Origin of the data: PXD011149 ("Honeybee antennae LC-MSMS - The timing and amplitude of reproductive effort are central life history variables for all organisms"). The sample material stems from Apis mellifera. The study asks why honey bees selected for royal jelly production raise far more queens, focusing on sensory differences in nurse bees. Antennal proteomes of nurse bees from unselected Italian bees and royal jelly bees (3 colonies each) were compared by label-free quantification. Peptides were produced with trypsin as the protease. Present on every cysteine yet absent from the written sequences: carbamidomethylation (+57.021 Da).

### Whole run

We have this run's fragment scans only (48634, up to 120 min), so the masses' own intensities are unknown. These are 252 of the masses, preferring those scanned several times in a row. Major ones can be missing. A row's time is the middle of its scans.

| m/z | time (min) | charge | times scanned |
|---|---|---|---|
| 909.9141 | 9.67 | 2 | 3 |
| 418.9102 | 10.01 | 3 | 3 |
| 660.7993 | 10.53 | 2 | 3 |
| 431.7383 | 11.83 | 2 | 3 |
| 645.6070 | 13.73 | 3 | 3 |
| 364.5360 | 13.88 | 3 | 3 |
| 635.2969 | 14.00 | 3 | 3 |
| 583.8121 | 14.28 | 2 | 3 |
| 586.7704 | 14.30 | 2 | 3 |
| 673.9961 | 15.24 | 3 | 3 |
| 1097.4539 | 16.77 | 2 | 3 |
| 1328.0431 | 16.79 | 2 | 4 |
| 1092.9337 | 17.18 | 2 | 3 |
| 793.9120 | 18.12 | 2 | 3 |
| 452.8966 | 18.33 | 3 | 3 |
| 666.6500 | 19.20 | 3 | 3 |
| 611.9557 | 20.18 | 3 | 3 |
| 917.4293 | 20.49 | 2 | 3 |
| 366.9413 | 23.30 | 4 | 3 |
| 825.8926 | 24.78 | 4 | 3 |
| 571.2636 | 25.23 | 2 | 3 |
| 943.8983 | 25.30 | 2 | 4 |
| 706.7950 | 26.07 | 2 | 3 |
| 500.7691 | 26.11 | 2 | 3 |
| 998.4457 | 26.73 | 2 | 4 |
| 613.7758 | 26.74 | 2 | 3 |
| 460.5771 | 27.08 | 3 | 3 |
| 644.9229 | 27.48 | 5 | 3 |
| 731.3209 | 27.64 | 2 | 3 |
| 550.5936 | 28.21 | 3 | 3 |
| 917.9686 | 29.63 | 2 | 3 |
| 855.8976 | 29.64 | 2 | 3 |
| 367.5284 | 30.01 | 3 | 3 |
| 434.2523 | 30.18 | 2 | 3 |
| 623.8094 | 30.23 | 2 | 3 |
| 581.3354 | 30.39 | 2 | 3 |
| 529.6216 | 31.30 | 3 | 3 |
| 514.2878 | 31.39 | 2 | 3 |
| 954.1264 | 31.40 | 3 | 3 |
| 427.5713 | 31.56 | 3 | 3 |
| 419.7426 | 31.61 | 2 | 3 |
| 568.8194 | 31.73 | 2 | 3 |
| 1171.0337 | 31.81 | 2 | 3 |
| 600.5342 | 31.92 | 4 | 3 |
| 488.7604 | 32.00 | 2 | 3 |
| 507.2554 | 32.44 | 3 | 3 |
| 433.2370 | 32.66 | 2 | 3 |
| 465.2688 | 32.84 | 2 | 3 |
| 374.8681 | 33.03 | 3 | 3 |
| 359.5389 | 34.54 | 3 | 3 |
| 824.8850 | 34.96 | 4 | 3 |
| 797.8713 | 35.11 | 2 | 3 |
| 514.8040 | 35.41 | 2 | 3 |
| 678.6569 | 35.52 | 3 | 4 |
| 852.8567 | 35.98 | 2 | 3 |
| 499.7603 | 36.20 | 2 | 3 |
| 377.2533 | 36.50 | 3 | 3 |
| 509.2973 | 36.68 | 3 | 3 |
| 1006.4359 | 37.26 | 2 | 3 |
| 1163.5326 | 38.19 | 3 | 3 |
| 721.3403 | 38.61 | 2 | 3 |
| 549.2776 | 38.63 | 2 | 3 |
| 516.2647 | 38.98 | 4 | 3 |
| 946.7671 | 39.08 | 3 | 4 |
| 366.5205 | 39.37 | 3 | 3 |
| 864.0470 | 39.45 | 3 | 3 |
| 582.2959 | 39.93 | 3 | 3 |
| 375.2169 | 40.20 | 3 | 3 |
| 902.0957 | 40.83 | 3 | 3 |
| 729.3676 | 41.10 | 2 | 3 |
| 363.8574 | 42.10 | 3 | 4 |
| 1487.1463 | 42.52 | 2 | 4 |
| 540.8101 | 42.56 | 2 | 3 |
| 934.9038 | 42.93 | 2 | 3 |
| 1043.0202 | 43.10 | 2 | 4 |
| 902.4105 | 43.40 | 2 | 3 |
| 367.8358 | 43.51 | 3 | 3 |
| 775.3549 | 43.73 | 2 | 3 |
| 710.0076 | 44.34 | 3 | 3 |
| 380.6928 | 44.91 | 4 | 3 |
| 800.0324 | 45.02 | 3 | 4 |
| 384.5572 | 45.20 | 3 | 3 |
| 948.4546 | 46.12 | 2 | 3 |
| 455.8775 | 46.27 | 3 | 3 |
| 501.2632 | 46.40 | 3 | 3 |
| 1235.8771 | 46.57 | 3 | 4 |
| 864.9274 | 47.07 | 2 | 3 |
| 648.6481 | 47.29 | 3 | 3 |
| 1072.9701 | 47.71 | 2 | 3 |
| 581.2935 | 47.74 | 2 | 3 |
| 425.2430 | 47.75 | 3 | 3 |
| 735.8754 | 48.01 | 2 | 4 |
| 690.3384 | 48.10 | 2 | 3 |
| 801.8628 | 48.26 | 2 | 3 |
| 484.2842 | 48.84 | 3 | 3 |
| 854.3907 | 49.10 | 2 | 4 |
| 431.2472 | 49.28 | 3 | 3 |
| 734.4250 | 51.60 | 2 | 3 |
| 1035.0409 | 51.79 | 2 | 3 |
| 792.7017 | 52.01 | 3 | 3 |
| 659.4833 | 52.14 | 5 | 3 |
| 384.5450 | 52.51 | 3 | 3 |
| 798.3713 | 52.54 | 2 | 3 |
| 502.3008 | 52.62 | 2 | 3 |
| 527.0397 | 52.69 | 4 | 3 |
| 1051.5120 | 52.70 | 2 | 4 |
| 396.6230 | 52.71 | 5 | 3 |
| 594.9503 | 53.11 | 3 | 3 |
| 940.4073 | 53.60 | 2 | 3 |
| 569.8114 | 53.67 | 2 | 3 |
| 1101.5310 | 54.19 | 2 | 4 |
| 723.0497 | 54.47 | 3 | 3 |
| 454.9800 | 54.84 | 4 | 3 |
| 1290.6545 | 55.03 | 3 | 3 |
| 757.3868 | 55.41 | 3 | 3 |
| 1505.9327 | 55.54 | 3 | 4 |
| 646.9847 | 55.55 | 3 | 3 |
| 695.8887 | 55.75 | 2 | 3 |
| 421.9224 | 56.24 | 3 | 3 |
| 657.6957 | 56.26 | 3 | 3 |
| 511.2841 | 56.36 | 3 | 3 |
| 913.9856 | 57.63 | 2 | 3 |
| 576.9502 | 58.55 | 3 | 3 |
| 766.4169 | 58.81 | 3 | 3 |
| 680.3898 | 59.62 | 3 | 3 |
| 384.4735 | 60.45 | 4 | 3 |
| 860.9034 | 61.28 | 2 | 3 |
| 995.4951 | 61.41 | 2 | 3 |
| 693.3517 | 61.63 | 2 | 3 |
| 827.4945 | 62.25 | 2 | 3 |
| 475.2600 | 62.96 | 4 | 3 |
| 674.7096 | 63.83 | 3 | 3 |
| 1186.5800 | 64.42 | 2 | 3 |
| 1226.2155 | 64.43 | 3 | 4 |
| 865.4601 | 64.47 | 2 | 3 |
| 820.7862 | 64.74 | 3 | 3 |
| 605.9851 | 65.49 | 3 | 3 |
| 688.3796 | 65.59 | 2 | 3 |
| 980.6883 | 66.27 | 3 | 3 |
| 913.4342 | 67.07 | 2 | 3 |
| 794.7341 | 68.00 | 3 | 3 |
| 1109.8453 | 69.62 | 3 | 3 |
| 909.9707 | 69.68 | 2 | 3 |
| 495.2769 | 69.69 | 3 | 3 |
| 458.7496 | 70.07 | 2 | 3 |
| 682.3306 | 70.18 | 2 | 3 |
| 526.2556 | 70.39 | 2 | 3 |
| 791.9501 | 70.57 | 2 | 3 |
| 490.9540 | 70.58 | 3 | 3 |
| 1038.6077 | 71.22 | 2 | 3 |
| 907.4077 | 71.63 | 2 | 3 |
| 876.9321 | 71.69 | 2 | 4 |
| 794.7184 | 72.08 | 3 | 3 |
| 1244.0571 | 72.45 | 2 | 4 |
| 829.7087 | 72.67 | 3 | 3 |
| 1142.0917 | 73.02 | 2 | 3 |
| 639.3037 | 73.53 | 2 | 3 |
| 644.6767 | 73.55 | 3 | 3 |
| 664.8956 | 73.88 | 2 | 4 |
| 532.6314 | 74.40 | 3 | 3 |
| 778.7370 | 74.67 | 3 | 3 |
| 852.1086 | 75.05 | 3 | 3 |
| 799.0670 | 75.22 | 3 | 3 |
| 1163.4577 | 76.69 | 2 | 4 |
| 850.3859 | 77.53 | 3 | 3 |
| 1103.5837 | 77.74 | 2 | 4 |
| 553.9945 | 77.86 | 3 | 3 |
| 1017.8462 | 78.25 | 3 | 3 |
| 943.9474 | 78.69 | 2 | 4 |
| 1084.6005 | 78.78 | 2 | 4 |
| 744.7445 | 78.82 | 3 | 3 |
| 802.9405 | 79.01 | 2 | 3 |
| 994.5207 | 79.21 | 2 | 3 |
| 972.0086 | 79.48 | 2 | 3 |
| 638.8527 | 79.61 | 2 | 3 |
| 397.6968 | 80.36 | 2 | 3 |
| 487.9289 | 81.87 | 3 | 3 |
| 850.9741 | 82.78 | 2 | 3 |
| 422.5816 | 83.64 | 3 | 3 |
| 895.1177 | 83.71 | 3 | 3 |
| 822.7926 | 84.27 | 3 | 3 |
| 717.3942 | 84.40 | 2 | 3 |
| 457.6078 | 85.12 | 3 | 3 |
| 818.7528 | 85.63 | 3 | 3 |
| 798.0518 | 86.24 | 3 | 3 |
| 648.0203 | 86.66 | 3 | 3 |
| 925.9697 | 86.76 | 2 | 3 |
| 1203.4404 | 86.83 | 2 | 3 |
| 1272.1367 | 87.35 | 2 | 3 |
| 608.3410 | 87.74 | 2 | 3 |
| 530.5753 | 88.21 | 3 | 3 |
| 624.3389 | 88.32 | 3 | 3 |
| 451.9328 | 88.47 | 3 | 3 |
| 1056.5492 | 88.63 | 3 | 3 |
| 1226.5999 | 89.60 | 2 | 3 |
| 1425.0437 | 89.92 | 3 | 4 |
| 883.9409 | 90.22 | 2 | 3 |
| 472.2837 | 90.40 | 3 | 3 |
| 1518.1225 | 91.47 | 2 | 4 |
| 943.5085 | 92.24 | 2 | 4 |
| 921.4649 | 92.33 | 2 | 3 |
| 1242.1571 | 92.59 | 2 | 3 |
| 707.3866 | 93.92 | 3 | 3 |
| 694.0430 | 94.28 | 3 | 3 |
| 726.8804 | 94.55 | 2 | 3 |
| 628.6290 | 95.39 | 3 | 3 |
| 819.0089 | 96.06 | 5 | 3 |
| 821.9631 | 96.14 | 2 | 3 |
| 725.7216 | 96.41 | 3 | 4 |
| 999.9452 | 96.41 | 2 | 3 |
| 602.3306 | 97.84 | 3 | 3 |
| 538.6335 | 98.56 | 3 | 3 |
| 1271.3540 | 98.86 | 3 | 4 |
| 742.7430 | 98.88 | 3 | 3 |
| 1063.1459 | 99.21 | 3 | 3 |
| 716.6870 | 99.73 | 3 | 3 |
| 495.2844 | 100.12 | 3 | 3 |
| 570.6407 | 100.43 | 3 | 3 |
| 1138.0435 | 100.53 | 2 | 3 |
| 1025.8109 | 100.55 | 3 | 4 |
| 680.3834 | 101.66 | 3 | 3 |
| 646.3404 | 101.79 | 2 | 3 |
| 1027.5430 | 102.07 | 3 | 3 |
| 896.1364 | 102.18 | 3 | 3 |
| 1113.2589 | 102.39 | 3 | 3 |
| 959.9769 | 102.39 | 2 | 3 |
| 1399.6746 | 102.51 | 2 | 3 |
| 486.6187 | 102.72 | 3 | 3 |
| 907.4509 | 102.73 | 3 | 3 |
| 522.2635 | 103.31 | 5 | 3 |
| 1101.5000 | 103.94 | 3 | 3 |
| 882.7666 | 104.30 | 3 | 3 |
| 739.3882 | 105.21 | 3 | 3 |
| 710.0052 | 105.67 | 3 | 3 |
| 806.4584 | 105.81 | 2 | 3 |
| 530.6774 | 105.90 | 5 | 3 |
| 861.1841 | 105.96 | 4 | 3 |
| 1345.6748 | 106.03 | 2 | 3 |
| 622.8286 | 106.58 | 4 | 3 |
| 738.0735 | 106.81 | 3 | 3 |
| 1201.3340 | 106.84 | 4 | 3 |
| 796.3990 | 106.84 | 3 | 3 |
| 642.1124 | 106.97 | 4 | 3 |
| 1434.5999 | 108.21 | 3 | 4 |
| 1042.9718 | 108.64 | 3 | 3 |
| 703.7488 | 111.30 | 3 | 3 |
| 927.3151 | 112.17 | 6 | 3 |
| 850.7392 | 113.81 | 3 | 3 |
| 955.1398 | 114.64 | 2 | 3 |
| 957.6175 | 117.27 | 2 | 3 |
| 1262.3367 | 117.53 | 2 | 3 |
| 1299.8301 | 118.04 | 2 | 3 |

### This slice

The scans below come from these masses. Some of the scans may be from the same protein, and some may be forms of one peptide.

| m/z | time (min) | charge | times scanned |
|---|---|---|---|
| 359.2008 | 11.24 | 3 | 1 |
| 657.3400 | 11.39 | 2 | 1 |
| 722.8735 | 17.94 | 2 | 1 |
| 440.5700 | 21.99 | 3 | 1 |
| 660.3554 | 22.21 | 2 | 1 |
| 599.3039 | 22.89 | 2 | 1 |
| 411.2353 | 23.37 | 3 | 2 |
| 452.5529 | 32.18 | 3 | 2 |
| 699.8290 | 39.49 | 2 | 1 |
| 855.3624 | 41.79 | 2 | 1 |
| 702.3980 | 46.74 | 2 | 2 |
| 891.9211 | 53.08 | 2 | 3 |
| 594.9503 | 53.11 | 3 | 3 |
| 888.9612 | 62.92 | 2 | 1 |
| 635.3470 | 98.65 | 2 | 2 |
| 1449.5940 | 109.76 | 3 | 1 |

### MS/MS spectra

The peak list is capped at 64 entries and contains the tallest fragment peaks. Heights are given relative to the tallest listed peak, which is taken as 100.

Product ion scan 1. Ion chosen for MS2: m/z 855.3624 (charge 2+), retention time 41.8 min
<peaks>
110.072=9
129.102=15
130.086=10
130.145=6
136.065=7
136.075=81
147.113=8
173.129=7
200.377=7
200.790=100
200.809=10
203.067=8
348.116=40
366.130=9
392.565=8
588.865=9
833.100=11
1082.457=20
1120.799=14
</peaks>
Peptide call: DSYYVADYDDQIDK 90%
Source protein: Phosphatidylinositide phosphatase SAC2 isoform X1 (LOC408546, A0A7M7GMJ6)
Assignments: 147.113 -> y1, 1082.457 -> y9, 203.067 -> b2, 366.130 -> b3, 129.102 -> y1-H2O, 130.086 -> y1-NH3, 348.116 -> b3-H2O, 136.075 -> imm(Y)

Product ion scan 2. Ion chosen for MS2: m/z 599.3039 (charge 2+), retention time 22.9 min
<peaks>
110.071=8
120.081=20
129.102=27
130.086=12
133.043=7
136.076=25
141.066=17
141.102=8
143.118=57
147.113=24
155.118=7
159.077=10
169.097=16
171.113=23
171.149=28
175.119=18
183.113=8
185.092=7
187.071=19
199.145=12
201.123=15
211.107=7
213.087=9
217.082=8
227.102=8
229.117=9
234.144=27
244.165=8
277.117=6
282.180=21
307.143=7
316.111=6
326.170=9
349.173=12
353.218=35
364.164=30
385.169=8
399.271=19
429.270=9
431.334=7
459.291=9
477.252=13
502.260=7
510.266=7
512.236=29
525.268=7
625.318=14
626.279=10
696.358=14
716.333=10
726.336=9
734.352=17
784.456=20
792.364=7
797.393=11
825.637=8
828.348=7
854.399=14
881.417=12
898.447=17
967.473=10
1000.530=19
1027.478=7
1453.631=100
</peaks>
Peptide call: GLETTAIYDSK 99%
Source protein: Acyl-coenzyme A oxidase (LOC552757, A0A7M7MUI6)
Assignments: 147.113 -> y1, 234.144 -> y2, 349.173 -> y3, 512.236 -> y4, 625.318 -> y5, 696.358 -> y6, 797.393 -> y7, 898.447 -> y8, 1027.478 -> y9, 171.113 -> b2, 502.260 -> b5, 129.102 -> y1-H2O, 130.086 -> y1-NH3, 881.417 -> y8-NH3, 143.118 -> a2, 136.076 -> imm(Y)
Another precursor seems to contribute: ADEFEQIGCK (2+), giving 187.071 -> b2, 307.143 -> y2, 316.111 -> b3, 364.164 -> y3, 477.252 -> y4, 734.352 -> y6

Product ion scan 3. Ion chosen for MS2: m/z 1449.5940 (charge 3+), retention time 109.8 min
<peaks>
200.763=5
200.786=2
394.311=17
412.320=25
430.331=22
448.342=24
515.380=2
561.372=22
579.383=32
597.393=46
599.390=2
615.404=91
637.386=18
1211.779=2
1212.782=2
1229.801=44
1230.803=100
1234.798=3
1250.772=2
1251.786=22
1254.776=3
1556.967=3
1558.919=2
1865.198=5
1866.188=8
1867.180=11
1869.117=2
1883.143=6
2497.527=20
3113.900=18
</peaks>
Peptide call: no confident match

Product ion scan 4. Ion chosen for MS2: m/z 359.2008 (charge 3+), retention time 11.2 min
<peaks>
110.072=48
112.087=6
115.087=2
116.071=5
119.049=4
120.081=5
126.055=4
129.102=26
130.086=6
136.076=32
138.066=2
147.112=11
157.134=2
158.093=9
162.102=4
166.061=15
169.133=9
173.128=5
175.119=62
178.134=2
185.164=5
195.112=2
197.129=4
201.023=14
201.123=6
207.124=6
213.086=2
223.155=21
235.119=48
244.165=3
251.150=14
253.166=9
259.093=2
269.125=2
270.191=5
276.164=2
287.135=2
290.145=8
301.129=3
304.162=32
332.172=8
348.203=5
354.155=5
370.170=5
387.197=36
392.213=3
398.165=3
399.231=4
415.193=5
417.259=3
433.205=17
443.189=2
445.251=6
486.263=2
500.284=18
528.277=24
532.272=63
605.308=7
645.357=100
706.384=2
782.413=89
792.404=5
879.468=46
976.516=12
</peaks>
Peptide call: VPPHIVEER 99%
Source protein: Cytochrome b-c1 complex subunit 7 (551757, A0A7M7R9Q1)
Assignments: 175.119 -> y1, 304.162 -> y2, 433.205 -> y3, 532.272 -> y4, 645.357 -> y5, 782.413 -> y6, 879.468 -> y7, 976.516 -> y8, 197.129 -> b2, 158.093 -> y1-NH3, 287.135 -> y2-NH3, 415.193 -> y3-H2O, 169.133 -> a2, 195.112 -> int(PP), 207.124 -> int(PH-CO), 223.155 -> int(HI-CO), 235.119 -> int(PH), 251.150 -> int(HI), 259.093 -> int(EE), 332.172 -> int(PPH), 348.203 -> int(PHI), 110.072 -> imm(H), 112.087 -> imm(R-NH3)

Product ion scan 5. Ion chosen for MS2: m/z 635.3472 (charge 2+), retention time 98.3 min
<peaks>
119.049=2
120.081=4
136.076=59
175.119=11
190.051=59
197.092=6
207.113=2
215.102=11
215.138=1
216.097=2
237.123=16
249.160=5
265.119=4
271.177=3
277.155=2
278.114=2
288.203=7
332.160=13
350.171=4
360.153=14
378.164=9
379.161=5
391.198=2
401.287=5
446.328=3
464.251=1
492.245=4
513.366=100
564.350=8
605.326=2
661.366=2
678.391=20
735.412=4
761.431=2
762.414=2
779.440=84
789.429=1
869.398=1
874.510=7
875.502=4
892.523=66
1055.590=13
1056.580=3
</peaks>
Peptide call: (ac)-ATYLTNYLLR 99%
Source protein: Cytochrome b-c1 complex subunit 7 (551757, A0A7M7R9Q1)
Assignments: 175.119 -> y1, 288.203 -> y2, 401.287 -> y3, 564.350 -> y4, 678.391 -> y5, 779.440 -> y6, 892.523 -> y7, 1055.590 -> y8, 215.102 -> b2, 378.164 -> b3, 869.398 -> b7, 271.177 -> y2-NH3, 661.366 -> y5-NH3, 761.431 -> y6-H2O, 762.414 -> y6-NH3, 874.510 -> y7-H2O, 875.502 -> y7-NH3, 197.092 -> b2-H2O, 360.153 -> b3-H2O, 350.171 -> a3, 215.138 -> int(LT), 216.097 -> int(TN), 237.123 -> int(TY-CO), 249.160 -> int(YL-CO), 265.119 -> int(TY), 277.155 -> int(YL), 278.114 -> int(NY), 379.161 -> int(TNY), 391.198 -> int(NYL), 492.245 -> int(YLTN), 136.076 -> imm(Y)

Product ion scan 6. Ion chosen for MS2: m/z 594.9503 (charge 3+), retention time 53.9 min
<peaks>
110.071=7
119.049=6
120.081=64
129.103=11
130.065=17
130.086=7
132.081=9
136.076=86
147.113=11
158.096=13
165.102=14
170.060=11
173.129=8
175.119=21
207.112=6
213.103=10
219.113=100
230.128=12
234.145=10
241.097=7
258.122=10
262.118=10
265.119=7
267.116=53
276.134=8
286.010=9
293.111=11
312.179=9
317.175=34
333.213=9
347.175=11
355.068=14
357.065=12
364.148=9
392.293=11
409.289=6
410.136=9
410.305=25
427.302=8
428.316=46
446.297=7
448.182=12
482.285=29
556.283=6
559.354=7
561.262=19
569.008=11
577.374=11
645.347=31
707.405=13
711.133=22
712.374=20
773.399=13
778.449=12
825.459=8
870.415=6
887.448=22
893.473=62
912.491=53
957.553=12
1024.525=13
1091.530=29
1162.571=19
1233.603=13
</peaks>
Peptide call: WAYEAAGFNQYGLHR 99%
Source protein: Cytochrome b-c1 complex subunit 7 (551757, A0A7M7R9Q1)
Assignments: 175.119 -> y1, 312.179 -> y2, 482.285 -> y4, 645.347 -> y5, 773.399 -> y6, 887.448 -> y7, 1091.530 -> y9, 1162.571 -> y10, 1233.603 -> y11, 258.122 -> b2, 870.415 -> y7-NH3, 230.128 -> a2, 276.134 -> int(AGF), 364.148 -> int(AYE), 110.071 -> imm(H), 120.081 -> imm(F), 136.076 -> imm(Y)
Another precursor seems to contribute: YMDAFNLVSK (2+), giving 147.113 -> y1, 234.145 -> y2, 333.213 -> y3, 410.136 -> b3, 446.297 -> y4, 707.405 -> y6, 778.449 -> y7, 893.473 -> y8

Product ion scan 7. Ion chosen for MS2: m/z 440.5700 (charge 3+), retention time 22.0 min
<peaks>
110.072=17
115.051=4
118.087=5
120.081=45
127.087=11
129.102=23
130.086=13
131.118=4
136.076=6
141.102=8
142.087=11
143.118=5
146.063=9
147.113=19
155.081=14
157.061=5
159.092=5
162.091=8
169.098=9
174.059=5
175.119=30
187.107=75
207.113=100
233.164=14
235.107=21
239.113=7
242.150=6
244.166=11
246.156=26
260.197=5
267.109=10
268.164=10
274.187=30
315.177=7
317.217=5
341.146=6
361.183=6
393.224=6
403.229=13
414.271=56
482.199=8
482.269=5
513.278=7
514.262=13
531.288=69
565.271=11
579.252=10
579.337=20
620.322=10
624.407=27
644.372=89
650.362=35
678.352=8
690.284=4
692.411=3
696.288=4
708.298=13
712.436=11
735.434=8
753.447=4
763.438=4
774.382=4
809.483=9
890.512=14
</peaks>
Peptide call: DVNTHEPLPGIK 99%
Source protein: Acyl-coenzyme A oxidase (LOC552757, A0A7M7MUI6)
Assignments: 147.113 -> y1, 260.197 -> y2, 317.217 -> y3, 414.271 -> y4, 624.407 -> y6, 753.447 -> y7, 890.512 -> y8, 696.288 -> b6, 129.102 -> y1-H2O, 130.086 -> y1-NH3, 735.434 -> y7-H2O, 187.107 -> a2, 268.164 -> int(LPG), 482.199 -> int(NTHE), 110.072 -> imm(H)

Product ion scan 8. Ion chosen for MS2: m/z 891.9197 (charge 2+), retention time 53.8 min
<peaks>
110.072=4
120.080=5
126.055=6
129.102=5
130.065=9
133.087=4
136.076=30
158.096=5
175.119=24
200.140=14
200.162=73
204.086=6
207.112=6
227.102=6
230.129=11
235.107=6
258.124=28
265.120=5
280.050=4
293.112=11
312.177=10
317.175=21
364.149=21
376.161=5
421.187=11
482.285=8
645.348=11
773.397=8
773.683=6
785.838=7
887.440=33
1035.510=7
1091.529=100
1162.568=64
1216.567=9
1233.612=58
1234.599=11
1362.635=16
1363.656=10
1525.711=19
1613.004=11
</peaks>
The same neutral mass as scan 6, in a different charge state and at about the same time. The peaks in common include that scan's y2, y4, y5, y6, y7, y9, y10 and y11.
Peptide call: WAYEAAGFNQYGLHR 99%
Source protein: Cytochrome b-c1 complex subunit 7 (551757, A0A7M7R9Q1)
Assignments: 175.119 -> y1, 312.177 -> y2, 482.285 -> y4, 645.348 -> y5, 773.397 -> y6, 887.440 -> y7, 1091.529 -> y9, 1162.568 -> y10, 1233.612 -> y11, 1362.635 -> y12, 1525.711 -> y13, 258.124 -> b2, 421.187 -> b3, 1216.567 -> y11-NH3, 230.129 -> a2, 207.112 -> int(AY-CO), 235.107 -> int(AY), 293.112 -> int(YE), 364.149 -> int(AYE), 110.072 -> imm(H), 120.080 -> imm(F), 136.076 -> imm(Y)

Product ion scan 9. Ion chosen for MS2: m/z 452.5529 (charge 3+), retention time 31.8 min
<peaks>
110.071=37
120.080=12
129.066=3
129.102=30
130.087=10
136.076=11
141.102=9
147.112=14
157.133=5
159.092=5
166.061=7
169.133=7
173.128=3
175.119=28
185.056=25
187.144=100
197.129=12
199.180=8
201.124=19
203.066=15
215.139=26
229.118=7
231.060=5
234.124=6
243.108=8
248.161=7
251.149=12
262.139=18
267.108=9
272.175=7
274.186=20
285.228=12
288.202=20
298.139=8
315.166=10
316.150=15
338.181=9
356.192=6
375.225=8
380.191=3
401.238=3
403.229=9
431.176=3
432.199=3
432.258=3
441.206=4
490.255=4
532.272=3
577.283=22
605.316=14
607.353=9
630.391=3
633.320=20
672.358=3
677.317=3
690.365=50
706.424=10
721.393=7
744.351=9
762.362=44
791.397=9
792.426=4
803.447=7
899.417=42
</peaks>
Peptide call: DDILHETEEVR 99%
Source protein: Cytochrome b-c1 complex subunit 7 (551757, A0A7M7R9Q1)
Assignments: 175.119 -> y1, 274.186 -> y2, 403.229 -> y3, 532.272 -> y4, 633.320 -> y5, 762.362 -> y6, 899.417 -> y7, 231.060 -> b2, 744.351 -> y6-H2O, 441.206 -> y7-H2O^2, 203.066 -> a2, 316.150 -> a3, 380.191 -> int(LHE), 110.071 -> imm(H)

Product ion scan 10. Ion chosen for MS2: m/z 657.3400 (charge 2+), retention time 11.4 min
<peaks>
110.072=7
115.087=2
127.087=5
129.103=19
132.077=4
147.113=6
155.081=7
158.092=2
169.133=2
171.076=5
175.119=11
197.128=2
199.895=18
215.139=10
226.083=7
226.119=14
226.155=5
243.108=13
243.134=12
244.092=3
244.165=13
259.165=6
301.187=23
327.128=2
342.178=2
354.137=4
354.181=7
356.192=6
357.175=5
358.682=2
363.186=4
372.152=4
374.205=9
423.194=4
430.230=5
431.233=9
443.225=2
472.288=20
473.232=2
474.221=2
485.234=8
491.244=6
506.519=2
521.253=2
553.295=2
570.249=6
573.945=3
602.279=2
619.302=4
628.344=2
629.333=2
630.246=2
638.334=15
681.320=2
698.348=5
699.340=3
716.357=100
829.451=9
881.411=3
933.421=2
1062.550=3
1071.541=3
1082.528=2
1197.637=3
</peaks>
Peptide call: IENQIPQQSEK 99%
Source protein: non-specific serine/threonine protein kinase (724672, A0A7M7LPB3)
Assignments: 147.113 -> y1, 363.186 -> y3, 491.244 -> y4, 619.302 -> y5, 716.357 -> y6, 358.682 -> y6^2, 1071.541 -> y9, 243.134 -> b2, 357.175 -> b3, 485.234 -> b4, 129.103 -> y1-H2O, 473.232 -> y4-H2O, 474.221 -> y4-NH3, 602.279 -> y5-NH3, 698.348 -> y6-H2O, 215.139 -> a2, 354.137 -> int(ENQ-H2O), 356.192 -> int(NQI), 372.152 -> int(ENQ), 570.249 -> int(PQQSE)

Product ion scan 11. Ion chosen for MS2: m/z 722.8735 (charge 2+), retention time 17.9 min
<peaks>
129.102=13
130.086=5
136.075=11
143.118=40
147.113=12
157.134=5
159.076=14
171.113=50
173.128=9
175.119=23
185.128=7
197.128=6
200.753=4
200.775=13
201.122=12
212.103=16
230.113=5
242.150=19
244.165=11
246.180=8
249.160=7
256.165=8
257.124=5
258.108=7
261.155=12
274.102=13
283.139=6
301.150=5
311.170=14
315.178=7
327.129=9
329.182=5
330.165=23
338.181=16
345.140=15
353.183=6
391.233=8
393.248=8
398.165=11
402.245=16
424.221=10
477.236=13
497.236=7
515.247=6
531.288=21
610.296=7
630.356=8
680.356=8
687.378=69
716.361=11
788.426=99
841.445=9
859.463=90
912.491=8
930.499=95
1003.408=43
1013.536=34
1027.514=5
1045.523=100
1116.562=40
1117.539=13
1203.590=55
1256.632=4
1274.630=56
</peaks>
Peptide call: AVASADAATGVEQVR 99%
Source protein: Acyl-coenzyme A oxidase (LOC552757, A0A7M7MUI6)
Assignments: 175.119 -> y1, 402.245 -> y3, 531.288 -> y4, 630.356 -> y5, 687.378 -> y6, 788.426 -> y7, 859.463 -> y8, 930.499 -> y9, 1045.523 -> y10, 1116.562 -> y11, 1203.590 -> y12, 1274.630 -> y13, 171.113 -> b2, 242.150 -> b3, 329.182 -> b4, 515.247 -> b6, 841.445 -> y8-H2O, 912.491 -> y9-H2O, 1027.514 -> y10-H2O, 1256.632 -> y13-H2O, 311.170 -> b4-H2O, 497.236 -> b6-H2O, 143.118 -> a2, 159.076 -> int(AS), 212.103 -> int(ASA-H2O), 230.113 -> int(ASA), 258.108 -> int(EQ), 274.102 -> int(SAD), 301.150 -> int(AATG), 345.140 -> int(ASAD)

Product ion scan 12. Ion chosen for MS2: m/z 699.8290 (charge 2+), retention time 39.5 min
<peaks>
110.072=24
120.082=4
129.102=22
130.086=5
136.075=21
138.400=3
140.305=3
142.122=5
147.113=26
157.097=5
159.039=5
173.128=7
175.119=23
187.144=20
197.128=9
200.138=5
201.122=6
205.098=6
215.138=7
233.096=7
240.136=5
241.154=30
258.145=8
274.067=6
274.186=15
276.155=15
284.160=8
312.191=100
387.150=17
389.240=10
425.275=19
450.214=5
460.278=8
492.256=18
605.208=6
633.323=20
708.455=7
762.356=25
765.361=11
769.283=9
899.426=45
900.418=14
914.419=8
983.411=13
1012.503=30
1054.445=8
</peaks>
Relative to scan 9, the neutral mass is about 43.01 Da heavier. The peaks in common include that scan's y1, y2, y5, y6 and y7. Moved by the same mass: that scan's b2 to 274.067.
Peptide call: (carb)-DDILHETEEVR 90%
Source protein: Cytochrome b-c1 complex subunit 7 (551757, A0A7M7R9Q1)
Assignments: 175.119 -> y1, 274.186 -> y2, 633.323 -> y5, 762.356 -> y6, 899.426 -> y7, 450.214 -> y7^2, 1012.503 -> y8, 159.039 -> b1, 274.067 -> b2, 387.150 -> b3, 110.072 -> imm(H)

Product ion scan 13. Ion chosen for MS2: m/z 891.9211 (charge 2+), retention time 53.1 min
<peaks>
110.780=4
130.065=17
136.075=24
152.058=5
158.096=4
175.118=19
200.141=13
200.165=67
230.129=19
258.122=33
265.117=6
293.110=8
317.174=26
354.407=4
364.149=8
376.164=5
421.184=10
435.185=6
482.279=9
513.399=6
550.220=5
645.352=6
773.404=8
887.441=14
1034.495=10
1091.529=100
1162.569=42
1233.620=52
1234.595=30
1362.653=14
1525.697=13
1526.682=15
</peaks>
Same neutral mass as scan 6, at another charge. The peaks in common include that scan's y1, y4, y5, y6, y7, y9, y10 and y11.
Peptide call: WAYEAAGFNQYGLHR 99%
Source protein: Cytochrome b-c1 complex subunit 7 (551757, A0A7M7R9Q1)
Assignments: 175.118 -> y1, 482.279 -> y4, 645.352 -> y5, 773.404 -> y6, 887.441 -> y7, 1034.495 -> y8, 1091.529 -> y9, 1162.569 -> y10, 1233.620 -> y11, 1362.653 -> y12, 1525.697 -> y13, 258.122 -> b2, 421.184 -> b3, 550.220 -> b4, 230.129 -> a2, 265.117 -> int(YE-CO), 293.110 -> int(YE), 364.149 -> int(AYE), 435.185 -> int(AYEA), 136.075 -> imm(Y)

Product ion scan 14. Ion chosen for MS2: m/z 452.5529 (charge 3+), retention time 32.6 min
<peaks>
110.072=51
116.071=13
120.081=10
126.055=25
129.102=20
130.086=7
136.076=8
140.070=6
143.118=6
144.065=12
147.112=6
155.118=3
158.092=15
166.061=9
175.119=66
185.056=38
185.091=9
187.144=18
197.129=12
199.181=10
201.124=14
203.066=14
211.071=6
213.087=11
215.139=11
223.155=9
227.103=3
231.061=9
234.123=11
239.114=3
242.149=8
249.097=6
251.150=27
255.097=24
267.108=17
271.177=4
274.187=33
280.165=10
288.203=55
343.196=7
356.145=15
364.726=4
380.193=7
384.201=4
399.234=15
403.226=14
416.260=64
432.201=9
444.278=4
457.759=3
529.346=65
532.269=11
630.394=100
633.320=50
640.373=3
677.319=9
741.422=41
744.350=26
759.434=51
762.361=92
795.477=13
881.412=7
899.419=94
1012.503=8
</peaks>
The same precursor as scan 9. Shared peaks include scan 9's b2, y1, y2, y3, y4, y5, y6 and y7.
Peptide call: DDILHETEEVR 99%
Source protein: Cytochrome b-c1 complex subunit 7 (551757, A0A7M7R9Q1)
Assignments: 175.119 -> y1, 274.187 -> y2, 403.226 -> y3, 532.269 -> y4, 633.320 -> y5, 762.361 -> y6, 899.419 -> y7, 1012.503 -> y8, 231.061 -> b2, 158.092 -> y1-NH3, 744.350 -> y6-H2O, 881.412 -> y7-H2O, 203.066 -> a2, 380.193 -> int(LHE), 110.072 -> imm(H)

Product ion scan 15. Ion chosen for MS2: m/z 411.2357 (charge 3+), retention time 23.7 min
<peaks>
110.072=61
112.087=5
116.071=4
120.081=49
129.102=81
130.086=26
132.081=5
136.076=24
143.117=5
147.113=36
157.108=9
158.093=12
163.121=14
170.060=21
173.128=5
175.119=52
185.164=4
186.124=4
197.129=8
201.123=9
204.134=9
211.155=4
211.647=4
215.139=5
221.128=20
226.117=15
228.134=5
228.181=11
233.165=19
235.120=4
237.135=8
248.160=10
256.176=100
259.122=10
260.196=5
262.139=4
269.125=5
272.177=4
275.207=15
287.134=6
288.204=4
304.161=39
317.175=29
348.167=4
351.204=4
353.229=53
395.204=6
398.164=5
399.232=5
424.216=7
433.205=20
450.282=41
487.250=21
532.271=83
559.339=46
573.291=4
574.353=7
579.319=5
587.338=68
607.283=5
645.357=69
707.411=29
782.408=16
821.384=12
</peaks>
Relative to scan 4, this peptide measures about 156.10 Da heavier. The peaks in common include scan 4's y1, y2, y3, y4, y5 and y6. Shifted by that mass: that scan's b2 to 353.229 (b3 here).
Peptide call: RVPPHIVEER 99%
Source protein: Cytochrome b-c1 complex subunit 7 (551757, A0A7M7R9Q1)
Assignments: 175.119 -> y1, 304.161 -> y2, 433.205 -> y3, 532.271 -> y4, 645.357 -> y5, 782.408 -> y6, 256.176 -> b2, 353.229 -> b3, 450.282 -> b4, 587.338 -> b5, 157.108 -> y1-H2O, 158.093 -> y1-NH3, 287.134 -> y2-NH3, 120.081 -> b2-NH3^2, 228.181 -> a2, 197.129 -> int(VP), 235.120 -> int(PH), 110.072 -> imm(H), 112.087 -> imm(R-NH3)

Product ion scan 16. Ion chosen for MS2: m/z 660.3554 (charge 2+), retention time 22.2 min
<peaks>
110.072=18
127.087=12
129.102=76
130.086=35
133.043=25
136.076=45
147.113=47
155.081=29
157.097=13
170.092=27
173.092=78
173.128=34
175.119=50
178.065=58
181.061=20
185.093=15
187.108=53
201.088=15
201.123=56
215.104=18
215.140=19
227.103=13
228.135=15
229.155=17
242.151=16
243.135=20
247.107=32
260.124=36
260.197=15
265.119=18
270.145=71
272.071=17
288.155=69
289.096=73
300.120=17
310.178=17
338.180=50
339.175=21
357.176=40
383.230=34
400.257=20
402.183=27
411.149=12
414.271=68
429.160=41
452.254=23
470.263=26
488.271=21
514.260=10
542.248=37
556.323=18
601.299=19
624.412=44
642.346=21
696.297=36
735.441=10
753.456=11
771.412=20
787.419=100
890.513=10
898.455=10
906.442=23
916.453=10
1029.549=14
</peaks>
The same neutral mass as scan 7, at another charge and at about the same time. Shared peaks include scan 7's b6, y1, y2, y4, y6, y7 and y8.
Peptide call: DVNTHEPLPGIK 90%
Source protein: Acyl-coenzyme A oxidase (LOC552757, A0A7M7MUI6)
Assignments: 147.113 -> y1, 260.197 -> y2, 414.271 -> y4, 624.412 -> y6, 753.456 -> y7, 890.513 -> y8, 215.104 -> b2, 696.297 -> b6, 906.442 -> b8, 129.102 -> y1-H2O, 130.086 -> y1-NH3, 735.441 -> y7-H2O, 187.108 -> a2, 110.072 -> imm(H)

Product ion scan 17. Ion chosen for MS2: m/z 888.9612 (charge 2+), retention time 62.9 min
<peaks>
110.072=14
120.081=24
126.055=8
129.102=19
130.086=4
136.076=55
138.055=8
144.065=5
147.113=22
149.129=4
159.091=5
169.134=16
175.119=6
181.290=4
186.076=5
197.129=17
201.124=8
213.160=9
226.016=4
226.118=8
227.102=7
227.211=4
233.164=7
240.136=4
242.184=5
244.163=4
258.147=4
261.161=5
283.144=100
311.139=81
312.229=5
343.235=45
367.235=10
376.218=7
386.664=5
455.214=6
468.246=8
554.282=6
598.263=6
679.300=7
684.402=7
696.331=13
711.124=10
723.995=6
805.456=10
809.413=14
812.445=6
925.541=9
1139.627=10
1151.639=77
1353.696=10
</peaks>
Peptide call: YFLSDPELQNNIPVK 99%
Source protein: Acyl-coenzyme A oxidase (LOC552757, A0A7M7MUI6)
Assignments: 147.113 -> y1, 343.235 -> y3, 684.402 -> y6, 925.541 -> y8, 1151.639 -> y10, 1353.696 -> y12, 311.139 -> b2, 129.102 -> y1-H2O, 130.086 -> y1-NH3, 283.144 -> a2, 169.134 -> int(PV-CO), 197.129 -> int(PV), 201.124 -> int(LS), 227.102 -> int(PE), 233.164 -> int(FL-CO), 261.161 -> int(FL), 455.214 -> int(DPEL), 468.246 -> int(PELQ), 696.331 -> int(PELQNN), 120.081 -> imm(F), 136.076 -> imm(Y)

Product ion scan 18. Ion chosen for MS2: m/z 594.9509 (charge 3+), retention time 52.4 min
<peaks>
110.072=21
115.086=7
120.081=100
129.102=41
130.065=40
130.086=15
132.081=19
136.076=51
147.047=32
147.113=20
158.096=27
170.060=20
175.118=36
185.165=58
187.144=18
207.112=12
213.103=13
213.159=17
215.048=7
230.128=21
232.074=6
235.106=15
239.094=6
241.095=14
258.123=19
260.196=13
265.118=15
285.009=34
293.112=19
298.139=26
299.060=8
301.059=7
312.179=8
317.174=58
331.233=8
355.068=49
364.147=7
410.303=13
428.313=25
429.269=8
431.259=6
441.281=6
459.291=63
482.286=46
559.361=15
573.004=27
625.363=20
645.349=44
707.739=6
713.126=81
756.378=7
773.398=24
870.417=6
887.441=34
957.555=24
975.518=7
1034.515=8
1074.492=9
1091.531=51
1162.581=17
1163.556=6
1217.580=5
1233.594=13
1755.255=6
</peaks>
The same precursor as scan 6. The peaks in common include scan 6's y2, y4, y5, y6, y7, y9, y10 and y11.
Peptide call: WAYEAAGFNQYGLHR 99%
Source protein: Cytochrome b-c1 complex subunit 7 (551757, A0A7M7R9Q1)
Assignments: 175.118 -> y1, 312.179 -> y2, 482.286 -> y4, 645.349 -> y5, 773.398 -> y6, 887.441 -> y7, 1034.515 -> y8, 1091.531 -> y9, 1162.581 -> y10, 1233.594 -> y11, 258.123 -> b2, 756.378 -> y6-NH3, 870.417 -> y7-NH3, 1074.492 -> y9-NH3, 230.128 -> a2, 364.147 -> int(AYE), 110.072 -> imm(H), 120.081 -> imm(F), 136.076 -> imm(Y)

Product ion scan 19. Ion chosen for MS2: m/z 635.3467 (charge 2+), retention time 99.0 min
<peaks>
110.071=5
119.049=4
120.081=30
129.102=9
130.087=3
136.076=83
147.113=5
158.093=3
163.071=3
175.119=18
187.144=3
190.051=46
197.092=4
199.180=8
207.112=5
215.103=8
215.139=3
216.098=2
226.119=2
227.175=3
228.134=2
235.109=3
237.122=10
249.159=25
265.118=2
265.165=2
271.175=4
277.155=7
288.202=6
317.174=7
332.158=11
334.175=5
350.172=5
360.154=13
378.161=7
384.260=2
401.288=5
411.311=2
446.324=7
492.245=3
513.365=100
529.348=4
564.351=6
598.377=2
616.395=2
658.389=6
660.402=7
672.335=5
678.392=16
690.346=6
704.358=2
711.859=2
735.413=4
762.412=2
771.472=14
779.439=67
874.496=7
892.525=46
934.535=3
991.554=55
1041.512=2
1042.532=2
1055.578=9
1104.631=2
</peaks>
Same precursor as scan 5. Shared peaks include scan 5's y1, y2, y3, y4, y5, y6, y7 and y8.
Peptide call: (ac)-ATYLTNYLLR 99%
Source protein: Cytochrome b-c1 complex subunit 7 (551757, A0A7M7R9Q1)
Assignments: 175.119 -> y1, 288.202 -> y2, 401.288 -> y3, 564.351 -> y4, 678.392 -> y5, 779.439 -> y6, 892.525 -> y7, 1055.578 -> y8, 215.103 -> b2, 378.161 -> b3, 158.093 -> y1-NH3, 271.175 -> y2-NH3, 384.260 -> y3-NH3, 762.412 -> y6-NH3, 197.092 -> b2-H2O, 360.154 -> b3-H2O, 350.172 -> a3, 187.144 -> int(LT-CO), 199.180 -> int(LL-CO), 215.139 -> int(LT), 216.098 -> int(TN), 227.175 -> int(LL), 237.122 -> int(TY-CO), 249.159 -> int(YL-CO), 265.118 -> int(TY), 277.155 -> int(YL), 492.245 -> int(YLTN), 136.076 -> imm(Y)

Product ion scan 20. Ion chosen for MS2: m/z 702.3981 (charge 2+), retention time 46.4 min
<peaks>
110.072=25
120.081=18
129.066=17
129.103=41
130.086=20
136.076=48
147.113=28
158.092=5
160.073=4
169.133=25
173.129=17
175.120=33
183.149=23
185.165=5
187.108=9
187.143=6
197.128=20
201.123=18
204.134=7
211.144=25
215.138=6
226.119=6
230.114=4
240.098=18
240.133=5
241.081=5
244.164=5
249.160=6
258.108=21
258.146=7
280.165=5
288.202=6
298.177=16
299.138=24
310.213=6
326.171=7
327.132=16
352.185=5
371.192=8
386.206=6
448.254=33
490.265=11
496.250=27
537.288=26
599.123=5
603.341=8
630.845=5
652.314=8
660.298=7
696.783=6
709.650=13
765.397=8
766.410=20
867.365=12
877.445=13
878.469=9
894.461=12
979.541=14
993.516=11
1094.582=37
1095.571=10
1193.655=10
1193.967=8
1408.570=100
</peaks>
Peptide call: LPVTVQYLSNAAK 99%
Source protein: Acyl-coenzyme A oxidase (LOC552757, A0A7M7MUI6)
Assignments: 147.113 -> y1, 490.265 -> y5, 603.341 -> y6, 766.410 -> y7, 894.461 -> y8, 1094.582 -> y10, 1193.655 -> y11, 211.144 -> b2, 310.213 -> b3, 129.103 -> y1-H2O, 130.086 -> y1-NH3, 201.123 -> y2-NH3, 386.206 -> y4-NH3, 877.445 -> y8-NH3, 183.149 -> a2, 280.165 -> int(PVT-H2O), 298.177 -> int(PVT), 136.076 -> imm(Y)

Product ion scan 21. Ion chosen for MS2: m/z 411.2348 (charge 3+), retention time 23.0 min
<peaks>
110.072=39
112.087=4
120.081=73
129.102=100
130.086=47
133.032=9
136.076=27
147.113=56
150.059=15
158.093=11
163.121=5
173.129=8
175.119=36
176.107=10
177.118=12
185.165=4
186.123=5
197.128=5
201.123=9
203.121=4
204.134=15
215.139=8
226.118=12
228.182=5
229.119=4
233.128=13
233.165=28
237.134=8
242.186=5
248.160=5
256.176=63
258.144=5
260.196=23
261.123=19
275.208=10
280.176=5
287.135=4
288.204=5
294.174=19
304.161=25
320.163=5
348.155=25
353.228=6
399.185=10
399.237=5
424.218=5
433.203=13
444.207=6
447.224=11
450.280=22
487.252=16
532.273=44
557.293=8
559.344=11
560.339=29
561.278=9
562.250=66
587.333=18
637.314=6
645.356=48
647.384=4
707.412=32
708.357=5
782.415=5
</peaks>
The same precursor as scan 15. Shared peaks include scan 15's b3, b4, y1, y2, y3, y4, y5 and y6.
Peptide call: RVPPHIVEER 99%
Source protein: Cytochrome b-c1 complex subunit 7 (551757, A0A7M7R9Q1)
Assignments: 175.119 -> y1, 304.161 -> y2, 433.203 -> y3, 532.273 -> y4, 645.356 -> y5, 782.415 -> y6, 256.176 -> b2, 353.228 -> b3, 177.118 -> b3^2, 450.280 -> b4, 294.174 -> b5^2, 158.093 -> y1-NH3, 287.135 -> y2-NH3, 120.081 -> b2-NH3^2, 228.182 -> a2, 110.072 -> imm(H), 112.087 -> imm(R-NH3)

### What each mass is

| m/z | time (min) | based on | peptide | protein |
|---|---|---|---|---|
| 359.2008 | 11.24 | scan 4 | VPPHIVEER | Cytochrome b-c1 complex subunit 7 (A0A7M7R9Q1) |
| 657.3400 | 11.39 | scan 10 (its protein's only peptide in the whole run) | IENQIPQQSEK | non-specific serine/threonine protein kinase (A0A7M7LPB3) (rests on one peptide) |
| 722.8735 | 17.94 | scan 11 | AVASADAATGVEQVR | Acyl-coenzyme A oxidase (A0A7M7MUI6) |
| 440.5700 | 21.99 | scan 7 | DVNTHEPLPGIK | Acyl-coenzyme A oxidase (A0A7M7MUI6) |
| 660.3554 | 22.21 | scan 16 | DVNTHEPLPGIK | Acyl-coenzyme A oxidase (A0A7M7MUI6) |
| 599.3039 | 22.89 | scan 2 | GLETTAIYDSK | Acyl-coenzyme A oxidase (A0A7M7MUI6) |
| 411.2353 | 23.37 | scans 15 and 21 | RVPPHIVEER | Cytochrome b-c1 complex subunit 7 (A0A7M7R9Q1) |
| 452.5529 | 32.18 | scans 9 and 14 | DDILHETEEVR | Cytochrome b-c1 complex subunit 7 (A0A7M7R9Q1) |
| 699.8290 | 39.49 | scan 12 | (carb)-DDILHETEEVR | Cytochrome b-c1 complex subunit 7 (A0A7M7R9Q1) |
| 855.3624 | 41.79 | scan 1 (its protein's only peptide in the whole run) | DSYYVADYDDQIDK | Phosphatidylinositide phosphatase SAC2 isoform X1 (A0A7M7GMJ6) (rests on one peptide) |
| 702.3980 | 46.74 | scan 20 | LPVTVQYLSNAAK | Acyl-coenzyme A oxidase (A0A7M7MUI6) |
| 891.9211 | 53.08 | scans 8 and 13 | WAYEAAGFNQYGLHR | Cytochrome b-c1 complex subunit 7 (A0A7M7R9Q1) |
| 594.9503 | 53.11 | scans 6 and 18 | WAYEAAGFNQYGLHR | Cytochrome b-c1 complex subunit 7 (A0A7M7R9Q1) |
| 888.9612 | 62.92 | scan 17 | YFLSDPELQNNIPVK | Acyl-coenzyme A oxidase (A0A7M7MUI6) |
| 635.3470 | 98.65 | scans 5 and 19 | (ac)-ATYLTNYLLR | Cytochrome b-c1 complex subunit 7 (A0A7M7R9Q1) |
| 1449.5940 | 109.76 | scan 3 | unlabelled | - |

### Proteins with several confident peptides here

- Scans 2, 7, 11, 16, 17 and 20: 5 peptides of Acyl-coenzyme A oxidase (LOC552757, A0A7M7MUI6). These scans cover residues 47-61, 165-175, 227-238, 395-409 and 464-476 of its 671 residues.
- Scans 4, 5, 6, 8, 9, 12, 13, 14, 15, 18, 19 and 21: 5 peptides of Cytochrome b-c1 complex subunit 7 (551757, A0A7M7R9Q1). These scans cover residues 2-11, 19-44 and 49-58 of its 110 residues.